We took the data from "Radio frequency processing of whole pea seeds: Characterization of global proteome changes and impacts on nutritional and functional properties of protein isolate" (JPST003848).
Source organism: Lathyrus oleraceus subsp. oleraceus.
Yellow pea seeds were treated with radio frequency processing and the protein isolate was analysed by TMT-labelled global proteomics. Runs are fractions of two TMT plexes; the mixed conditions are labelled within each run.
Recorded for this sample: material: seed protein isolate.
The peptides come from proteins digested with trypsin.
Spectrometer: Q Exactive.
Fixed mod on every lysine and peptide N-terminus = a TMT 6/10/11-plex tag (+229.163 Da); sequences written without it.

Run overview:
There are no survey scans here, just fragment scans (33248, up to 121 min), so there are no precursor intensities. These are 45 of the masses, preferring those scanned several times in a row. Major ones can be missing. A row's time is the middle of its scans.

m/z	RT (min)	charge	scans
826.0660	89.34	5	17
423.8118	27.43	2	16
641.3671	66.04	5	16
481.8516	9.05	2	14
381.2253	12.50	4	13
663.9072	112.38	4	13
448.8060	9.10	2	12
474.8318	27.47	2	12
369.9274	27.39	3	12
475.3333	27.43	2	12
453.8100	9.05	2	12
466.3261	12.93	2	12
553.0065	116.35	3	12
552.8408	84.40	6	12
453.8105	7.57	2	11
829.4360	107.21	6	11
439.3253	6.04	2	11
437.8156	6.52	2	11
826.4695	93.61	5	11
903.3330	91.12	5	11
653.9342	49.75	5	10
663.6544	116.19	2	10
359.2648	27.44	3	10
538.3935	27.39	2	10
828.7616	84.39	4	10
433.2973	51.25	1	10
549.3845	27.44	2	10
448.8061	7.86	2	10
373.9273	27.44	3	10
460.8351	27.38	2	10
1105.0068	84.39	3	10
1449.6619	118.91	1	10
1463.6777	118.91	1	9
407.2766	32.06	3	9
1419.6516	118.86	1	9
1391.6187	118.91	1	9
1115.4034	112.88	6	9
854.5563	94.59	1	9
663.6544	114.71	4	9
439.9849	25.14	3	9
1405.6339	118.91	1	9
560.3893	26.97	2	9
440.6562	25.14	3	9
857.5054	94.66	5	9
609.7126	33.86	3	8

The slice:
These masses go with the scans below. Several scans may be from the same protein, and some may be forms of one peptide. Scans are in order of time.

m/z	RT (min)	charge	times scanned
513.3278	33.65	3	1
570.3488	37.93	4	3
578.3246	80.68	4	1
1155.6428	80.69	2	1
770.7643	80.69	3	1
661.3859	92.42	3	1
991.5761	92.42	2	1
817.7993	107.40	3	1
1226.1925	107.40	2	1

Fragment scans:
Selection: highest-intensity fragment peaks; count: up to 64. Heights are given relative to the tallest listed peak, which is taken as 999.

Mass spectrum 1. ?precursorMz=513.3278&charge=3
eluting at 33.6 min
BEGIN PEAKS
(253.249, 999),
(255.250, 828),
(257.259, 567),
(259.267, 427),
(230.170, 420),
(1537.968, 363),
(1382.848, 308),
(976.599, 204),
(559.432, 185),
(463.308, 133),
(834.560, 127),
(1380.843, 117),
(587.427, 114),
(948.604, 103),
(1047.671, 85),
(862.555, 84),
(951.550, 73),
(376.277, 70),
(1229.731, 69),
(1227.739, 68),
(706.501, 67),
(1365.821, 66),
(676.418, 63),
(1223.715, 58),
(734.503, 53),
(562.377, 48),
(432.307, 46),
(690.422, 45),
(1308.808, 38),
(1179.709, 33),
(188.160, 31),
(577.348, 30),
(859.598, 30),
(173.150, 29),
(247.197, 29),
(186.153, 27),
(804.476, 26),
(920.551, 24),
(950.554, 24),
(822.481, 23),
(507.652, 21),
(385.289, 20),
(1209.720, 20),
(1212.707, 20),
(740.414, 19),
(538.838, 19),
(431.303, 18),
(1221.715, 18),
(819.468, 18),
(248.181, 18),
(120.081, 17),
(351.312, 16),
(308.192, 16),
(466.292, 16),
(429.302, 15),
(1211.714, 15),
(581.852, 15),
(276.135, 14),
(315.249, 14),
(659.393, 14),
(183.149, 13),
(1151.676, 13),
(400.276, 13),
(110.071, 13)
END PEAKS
Proposed sequence: KFQNVSK, probability 99%
Protein: Endoplasmin homolog (KIW84_060072, A0A9D4VYL1)
Interpreted peaks: y1 (376.277), y2 (463.308), y3 (562.377), y4 (676.418), y5 (804.476), y6 (951.550), b1 (587.427), b2 (734.503), b3 (862.555), b4 (976.599), b6++ (581.852), y4-NH3 (659.393), a1 (559.432), a2 (706.501), a3 (834.560), a4 (948.604), precursor-NH3+++ (507.652), precursor (1537.968), imm F (120.081), whole tag (230.170)

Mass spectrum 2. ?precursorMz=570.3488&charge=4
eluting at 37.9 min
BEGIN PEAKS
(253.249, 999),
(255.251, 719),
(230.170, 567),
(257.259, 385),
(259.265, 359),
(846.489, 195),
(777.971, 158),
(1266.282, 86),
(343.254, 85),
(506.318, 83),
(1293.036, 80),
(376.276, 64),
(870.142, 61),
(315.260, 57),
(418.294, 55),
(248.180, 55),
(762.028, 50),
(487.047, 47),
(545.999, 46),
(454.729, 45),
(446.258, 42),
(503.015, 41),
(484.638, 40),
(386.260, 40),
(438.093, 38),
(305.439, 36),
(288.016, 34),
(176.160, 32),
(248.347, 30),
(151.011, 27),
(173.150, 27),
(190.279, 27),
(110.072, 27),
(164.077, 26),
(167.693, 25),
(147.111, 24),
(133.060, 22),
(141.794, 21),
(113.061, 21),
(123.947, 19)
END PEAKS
Proposed sequence: no peptide assigned

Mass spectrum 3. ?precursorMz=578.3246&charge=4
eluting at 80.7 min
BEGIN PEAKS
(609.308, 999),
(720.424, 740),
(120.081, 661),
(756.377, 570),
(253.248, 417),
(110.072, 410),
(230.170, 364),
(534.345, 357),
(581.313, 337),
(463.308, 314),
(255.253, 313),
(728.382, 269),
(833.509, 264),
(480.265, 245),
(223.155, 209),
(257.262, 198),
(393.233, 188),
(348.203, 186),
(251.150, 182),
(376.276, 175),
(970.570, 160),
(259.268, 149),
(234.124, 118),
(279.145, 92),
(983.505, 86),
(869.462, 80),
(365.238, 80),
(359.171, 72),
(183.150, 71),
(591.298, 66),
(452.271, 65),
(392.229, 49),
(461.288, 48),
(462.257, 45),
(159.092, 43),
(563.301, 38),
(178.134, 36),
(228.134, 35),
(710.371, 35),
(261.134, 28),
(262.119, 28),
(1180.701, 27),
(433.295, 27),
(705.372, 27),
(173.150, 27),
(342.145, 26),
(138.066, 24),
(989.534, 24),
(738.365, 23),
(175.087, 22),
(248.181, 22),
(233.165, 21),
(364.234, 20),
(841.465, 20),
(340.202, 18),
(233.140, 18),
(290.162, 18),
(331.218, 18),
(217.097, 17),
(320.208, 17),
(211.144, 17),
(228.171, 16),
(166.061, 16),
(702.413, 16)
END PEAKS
Proposed sequence: YSEFINFPIHIWASK, probability 99%
Protein: Endoplasmin homolog (KIW84_060072, A0A9D4VYL1)
Interpreted peaks: y1 (376.276), y2 (463.308), y3 (534.345), y4 (720.424), y5 (833.509), y6 (970.570), y8 (1180.701), b1 (393.233), b2 (480.265), b3 (609.308), b4 (756.377), b5 (869.462), b6 (983.505), y2-H2O++ (223.155), y4-H2O (702.413), b2-H2O (462.257), b3-H2O (591.298), b4-H2O (738.365), a1 (365.238), a2 (452.271), a3 (581.313), a4 (728.382), a5 (841.465), int. PI-CO (183.150), int. PI (211.144), int. IN (228.134), int. NF-CO (234.124), int. IH (251.150), int. NF (262.119), int. PIH (348.203), int. NFP (359.171), int. IHI (364.234), int. PIHI (461.288), imm H (110.072), imm F (120.081), imm W (159.092), whole tag (230.170)

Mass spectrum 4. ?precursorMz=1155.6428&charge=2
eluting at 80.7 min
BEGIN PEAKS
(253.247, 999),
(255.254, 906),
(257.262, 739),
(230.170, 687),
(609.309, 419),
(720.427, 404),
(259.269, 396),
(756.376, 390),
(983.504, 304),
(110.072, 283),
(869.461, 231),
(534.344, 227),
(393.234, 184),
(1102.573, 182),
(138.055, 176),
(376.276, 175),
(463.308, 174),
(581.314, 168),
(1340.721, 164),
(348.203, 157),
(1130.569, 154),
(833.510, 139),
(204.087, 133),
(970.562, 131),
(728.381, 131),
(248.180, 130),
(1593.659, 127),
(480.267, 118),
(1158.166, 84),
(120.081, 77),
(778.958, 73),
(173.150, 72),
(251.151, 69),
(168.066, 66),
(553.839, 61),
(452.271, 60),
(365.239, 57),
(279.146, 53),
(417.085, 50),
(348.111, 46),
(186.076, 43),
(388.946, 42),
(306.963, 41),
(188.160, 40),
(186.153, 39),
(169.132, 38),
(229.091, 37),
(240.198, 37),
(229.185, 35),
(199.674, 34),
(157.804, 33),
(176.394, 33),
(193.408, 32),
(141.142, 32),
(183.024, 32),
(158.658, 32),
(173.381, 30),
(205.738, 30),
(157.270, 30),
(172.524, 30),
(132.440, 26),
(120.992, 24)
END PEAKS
Same neutral mass as scan 3, in a different charge state and at about the same time. Shared peaks include scan 3's b5, b6, y1, y2, y3, y4, y5 and y6.
Proposed sequence: YSEFINFPIHIWASK, probability 99%
Protein: Endoplasmin homolog (KIW84_060072, A0A9D4VYL1)
Interpreted peaks: y1 (376.276), y2 (463.308), y3 (534.344), y4 (720.427), y5 (833.510), y6 (970.562), b1 (393.234), b2 (480.267), b3 (609.309), b4 (756.376), b5 (869.461), b6 (983.504), b7 (1130.569), b9 (1340.721), a1 (365.239), a2 (452.271), a3 (581.314), a4 (728.381), a7 (1102.573), int. PIH (348.203), imm H (110.072), imm F (120.081), whole tag (230.170)

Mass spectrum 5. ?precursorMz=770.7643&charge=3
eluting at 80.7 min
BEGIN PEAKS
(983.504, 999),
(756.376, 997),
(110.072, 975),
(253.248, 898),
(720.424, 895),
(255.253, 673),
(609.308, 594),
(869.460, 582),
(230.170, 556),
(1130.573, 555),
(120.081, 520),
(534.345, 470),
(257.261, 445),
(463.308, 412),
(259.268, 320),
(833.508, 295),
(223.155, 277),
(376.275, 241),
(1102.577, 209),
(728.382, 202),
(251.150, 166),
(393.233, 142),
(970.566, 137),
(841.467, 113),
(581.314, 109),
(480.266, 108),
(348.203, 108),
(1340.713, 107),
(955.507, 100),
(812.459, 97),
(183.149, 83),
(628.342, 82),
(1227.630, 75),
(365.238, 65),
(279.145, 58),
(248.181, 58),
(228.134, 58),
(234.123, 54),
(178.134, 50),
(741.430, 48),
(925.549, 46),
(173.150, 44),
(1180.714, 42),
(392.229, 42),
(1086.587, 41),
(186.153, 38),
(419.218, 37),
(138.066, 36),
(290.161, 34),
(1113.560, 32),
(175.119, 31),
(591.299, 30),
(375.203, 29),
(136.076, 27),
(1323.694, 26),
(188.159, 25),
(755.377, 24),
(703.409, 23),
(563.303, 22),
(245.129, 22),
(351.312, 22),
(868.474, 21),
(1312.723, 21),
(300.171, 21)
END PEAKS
The same neutral mass as scan 4, at another charge and at about the same time. Recurring here: that scan's b7, b9, y1, y2, y3, y4, y5 and y6.
Proposed sequence: YSEFINFPIHIWASK, probability 99%
Protein: Endoplasmin homolog (KIW84_060072, A0A9D4VYL1)
Interpreted peaks: y1 (376.275), y2 (463.308), y3 (534.345), y4 (720.424), y5 (833.508), y6 (970.566), y8 (1180.714), b1 (393.233), b2 (480.266), b3 (609.308), b4 (756.376), b5 (869.460), b6 (983.504), b7 (1130.573), b8 (1227.630), b9 (1340.713), y2-H2O++ (223.155), b3-H2O (591.299), b9-NH3 (1323.694), a1 (365.238), a3 (581.314), a4 (728.382), a5 (841.467), a6 (955.507), a7 (1102.577), int. IN (228.134), int. FP (245.129), int. IH (251.150), int. IW (300.171), int. PIH (348.203), int. FIN (375.203), imm H (110.072), imm F (120.081), imm Y (136.076), whole tag (230.170)

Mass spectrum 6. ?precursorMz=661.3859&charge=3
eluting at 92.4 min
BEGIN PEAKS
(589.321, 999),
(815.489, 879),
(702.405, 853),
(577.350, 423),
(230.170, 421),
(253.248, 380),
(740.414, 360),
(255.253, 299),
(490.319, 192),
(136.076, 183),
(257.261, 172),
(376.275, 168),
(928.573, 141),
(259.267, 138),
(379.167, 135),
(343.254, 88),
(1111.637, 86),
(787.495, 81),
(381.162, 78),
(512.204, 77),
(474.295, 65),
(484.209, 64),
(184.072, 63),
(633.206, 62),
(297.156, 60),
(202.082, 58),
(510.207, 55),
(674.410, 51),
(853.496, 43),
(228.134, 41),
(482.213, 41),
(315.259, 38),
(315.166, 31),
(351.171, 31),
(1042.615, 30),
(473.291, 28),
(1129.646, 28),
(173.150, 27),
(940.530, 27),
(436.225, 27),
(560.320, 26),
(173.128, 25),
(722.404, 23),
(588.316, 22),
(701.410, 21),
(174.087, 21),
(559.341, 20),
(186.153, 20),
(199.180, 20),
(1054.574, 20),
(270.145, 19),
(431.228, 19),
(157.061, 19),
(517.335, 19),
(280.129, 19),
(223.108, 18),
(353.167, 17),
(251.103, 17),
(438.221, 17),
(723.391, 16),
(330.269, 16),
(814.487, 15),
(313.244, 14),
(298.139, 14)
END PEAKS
Proposed sequence: LMDILINSLYSNK, probability 99%
Protein: Endoplasmin homolog (KIW84_060072, A0A9D4VYL1)
Interpreted peaks: y1 (376.275), y2 (490.319), y3 (577.350), y4 (740.414), y5 (853.496), y6 (940.530), y7 (1054.574), b1 (343.254), b2 (474.295), b3 (589.321), b4 (702.405), b5 (815.489), b6 (928.573), b7 (1042.615), b8 (1129.646), y2-NH3 (473.291), y3-H2O (559.341), y3-NH3 (560.320), y4-H2O (722.404), y4-NH3 (723.391), b8-H2O (1111.637), a1 (315.259), a4 (674.410), a5 (787.495), int. NS-CO (174.087), int. NS-H2O (184.072), int. NS (202.082), int. YS-CO (223.108), int. IN (228.134), int. YS (251.103), int. INS-H2O (297.156), int. INS (315.166), imm Y (136.076), whole tag (230.170)

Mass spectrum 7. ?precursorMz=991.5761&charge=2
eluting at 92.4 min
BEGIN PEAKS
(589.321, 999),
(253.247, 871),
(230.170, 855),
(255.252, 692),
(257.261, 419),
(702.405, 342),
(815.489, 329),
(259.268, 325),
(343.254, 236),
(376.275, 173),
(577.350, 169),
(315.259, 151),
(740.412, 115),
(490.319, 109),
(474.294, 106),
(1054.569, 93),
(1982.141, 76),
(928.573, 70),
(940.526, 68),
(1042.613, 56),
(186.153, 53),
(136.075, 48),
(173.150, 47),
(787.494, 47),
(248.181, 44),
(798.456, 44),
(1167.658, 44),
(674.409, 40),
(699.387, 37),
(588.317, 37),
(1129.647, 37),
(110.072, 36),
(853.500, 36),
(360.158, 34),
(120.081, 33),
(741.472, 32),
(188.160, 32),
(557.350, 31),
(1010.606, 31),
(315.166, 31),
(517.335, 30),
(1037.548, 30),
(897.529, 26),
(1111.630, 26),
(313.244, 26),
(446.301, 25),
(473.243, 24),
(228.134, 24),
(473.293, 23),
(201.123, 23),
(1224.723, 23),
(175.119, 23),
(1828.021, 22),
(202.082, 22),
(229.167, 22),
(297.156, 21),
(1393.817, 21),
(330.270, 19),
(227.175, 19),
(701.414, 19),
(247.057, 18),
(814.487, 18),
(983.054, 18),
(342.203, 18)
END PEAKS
Same neutral mass as scan 6, in a different charge state and at about the same time. Recurring here: scan 6's b8, y1, y2, y3, y4, y5, y6 and y7.
Proposed sequence: LMDILINSLYSNK, probability 99%
Protein: Endoplasmin homolog (KIW84_060072, A0A9D4VYL1)
Interpreted peaks: y1 (376.275), y2 (490.319), y3 (577.350), y4 (740.412), y5 (853.500), y6 (940.526), y7 (1054.569), y8 (1167.658), y10 (1393.817), b1 (343.254), b2 (474.294), b3 (589.321), b4 (702.405), b5 (815.489), b6 (928.573), b7 (1042.613), b8 (1129.647), y2-NH3 (473.293), y7-NH3 (1037.548), b8-H2O (1111.630), b9-H2O (1224.723), a1 (315.259), a2 (446.301), a4 (674.409), a5 (787.494), precursor-NH3++ (983.054), precursor (1982.141), int. SL (201.123), int. NS (202.082), int. IL (227.175), int. IN (228.134), int. INS-H2O (297.156), int. INS (315.166), int. DIL (342.203), int. MDI (360.158), int. MDIL (473.243), imm Y (136.075), whole tag (230.170)

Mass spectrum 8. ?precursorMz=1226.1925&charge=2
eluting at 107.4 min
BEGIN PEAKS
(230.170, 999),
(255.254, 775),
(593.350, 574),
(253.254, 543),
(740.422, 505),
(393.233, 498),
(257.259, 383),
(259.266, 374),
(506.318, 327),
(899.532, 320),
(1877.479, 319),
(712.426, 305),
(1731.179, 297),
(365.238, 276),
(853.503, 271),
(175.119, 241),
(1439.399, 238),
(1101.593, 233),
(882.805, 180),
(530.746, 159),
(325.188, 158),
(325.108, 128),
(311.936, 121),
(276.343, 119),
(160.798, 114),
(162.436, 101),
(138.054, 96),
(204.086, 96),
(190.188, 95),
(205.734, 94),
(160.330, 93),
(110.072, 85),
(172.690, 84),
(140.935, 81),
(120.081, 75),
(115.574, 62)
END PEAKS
Proposed sequence: YLSFLIGLVDSDTLPLNVSR, probability 90%
Protein: Endoplasmin homolog (KIW84_060072, A0A9D4VYL1)
Interpreted peaks: y1 (175.119), y8 (899.532), y10 (1101.593), b1 (393.233), b2 (506.318), b3 (593.350), b4 (740.422), b5 (853.503), a1 (365.238), a4 (712.426), int. PLN (325.188), imm F (120.081), whole tag (230.170)

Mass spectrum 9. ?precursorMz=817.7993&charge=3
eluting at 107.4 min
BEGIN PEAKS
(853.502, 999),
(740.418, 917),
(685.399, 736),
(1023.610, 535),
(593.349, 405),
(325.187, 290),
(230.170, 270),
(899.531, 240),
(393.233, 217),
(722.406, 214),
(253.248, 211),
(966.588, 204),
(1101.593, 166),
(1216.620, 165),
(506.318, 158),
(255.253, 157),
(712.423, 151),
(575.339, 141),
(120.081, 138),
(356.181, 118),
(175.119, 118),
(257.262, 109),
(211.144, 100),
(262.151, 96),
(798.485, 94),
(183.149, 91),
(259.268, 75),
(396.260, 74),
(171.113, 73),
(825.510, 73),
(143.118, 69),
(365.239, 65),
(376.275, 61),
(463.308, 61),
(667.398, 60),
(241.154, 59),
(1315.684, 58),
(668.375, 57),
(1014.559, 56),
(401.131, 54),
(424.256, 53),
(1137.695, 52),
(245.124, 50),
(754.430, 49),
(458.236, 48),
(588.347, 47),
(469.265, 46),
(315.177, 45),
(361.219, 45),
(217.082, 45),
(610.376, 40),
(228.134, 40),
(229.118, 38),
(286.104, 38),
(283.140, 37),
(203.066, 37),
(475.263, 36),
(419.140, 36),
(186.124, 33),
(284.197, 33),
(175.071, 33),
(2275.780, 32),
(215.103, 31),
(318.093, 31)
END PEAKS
The same neutral mass as scan 8, at another charge and at about the same time. Recurring here: that scan's b1, b2, b3, b4, b5, y1, y8 and y10.
Proposed sequence: YLSFLIGLVDSDTLPLNVSR, probability 99%
Protein: Endoplasmin homolog (KIW84_060072, A0A9D4VYL1)
Interpreted peaks: y1 (175.119), y2 (262.151), y3 (361.219), y4 (475.263), y5 (588.347), y6 (685.399), y7 (798.485), y8 (899.531), y9 (1014.559), y10 (1101.593), y11 (1216.620), y12 (1315.684), b1 (393.233), b2 (506.318), b3 (593.349), b4 (740.418), b5 (853.502), b6 (966.588), b7 (1023.610), y2-NH3 (245.124), y4-NH3 (458.236), y6-NH3 (668.375), b3-H2O (575.339), b4-H2O (722.406), a1 (365.239), a4 (712.423), a5 (825.510), int. IG-CO (143.118), int. IG (171.113), int. DS-CO (175.071), int. LP-CO (183.149), int. DS (203.066), int. LP (211.144), int. VD (215.103), int. DT (217.082), int. LN (228.134), int. LIG (284.197), int. DSD (318.093), int. PLN (325.187), int. DSDT (419.140), int. PLNV (424.256), imm F (120.081), whole tag (230.170)

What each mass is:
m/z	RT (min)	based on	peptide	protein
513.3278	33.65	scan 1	KFQNVSK	Endoplasmin homolog (A0A9D4VYL1)
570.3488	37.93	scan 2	not assigned	-
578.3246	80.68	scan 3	YSEFINFPIHIWASK	Endoplasmin homolog (A0A9D4VYL1)
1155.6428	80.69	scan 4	YSEFINFPIHIWASK	Endoplasmin homolog (A0A9D4VYL1)
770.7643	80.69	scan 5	YSEFINFPIHIWASK	Endoplasmin homolog (A0A9D4VYL1)
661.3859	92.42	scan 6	LMDILINSLYSNK	Endoplasmin homolog (A0A9D4VYL1)
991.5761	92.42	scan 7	LMDILINSLYSNK	Endoplasmin homolog (A0A9D4VYL1)
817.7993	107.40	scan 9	YLSFLIGLVDSDTLPLNVSR	Endoplasmin homolog (A0A9D4VYL1)
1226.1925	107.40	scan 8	YLSFLIGLVDSDTLPLNVSR	Endoplasmin homolog (A0A9D4VYL1)

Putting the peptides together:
- Scans 1, 3, 4, 5, 6, 7, 8 and 9: 4 peptides of Endoplasmin homolog (KIW84_060072, A0A9D4VYL1). These scans cover residues 90-102, 274-288, 439-458 and 619-625 of its 817 residues.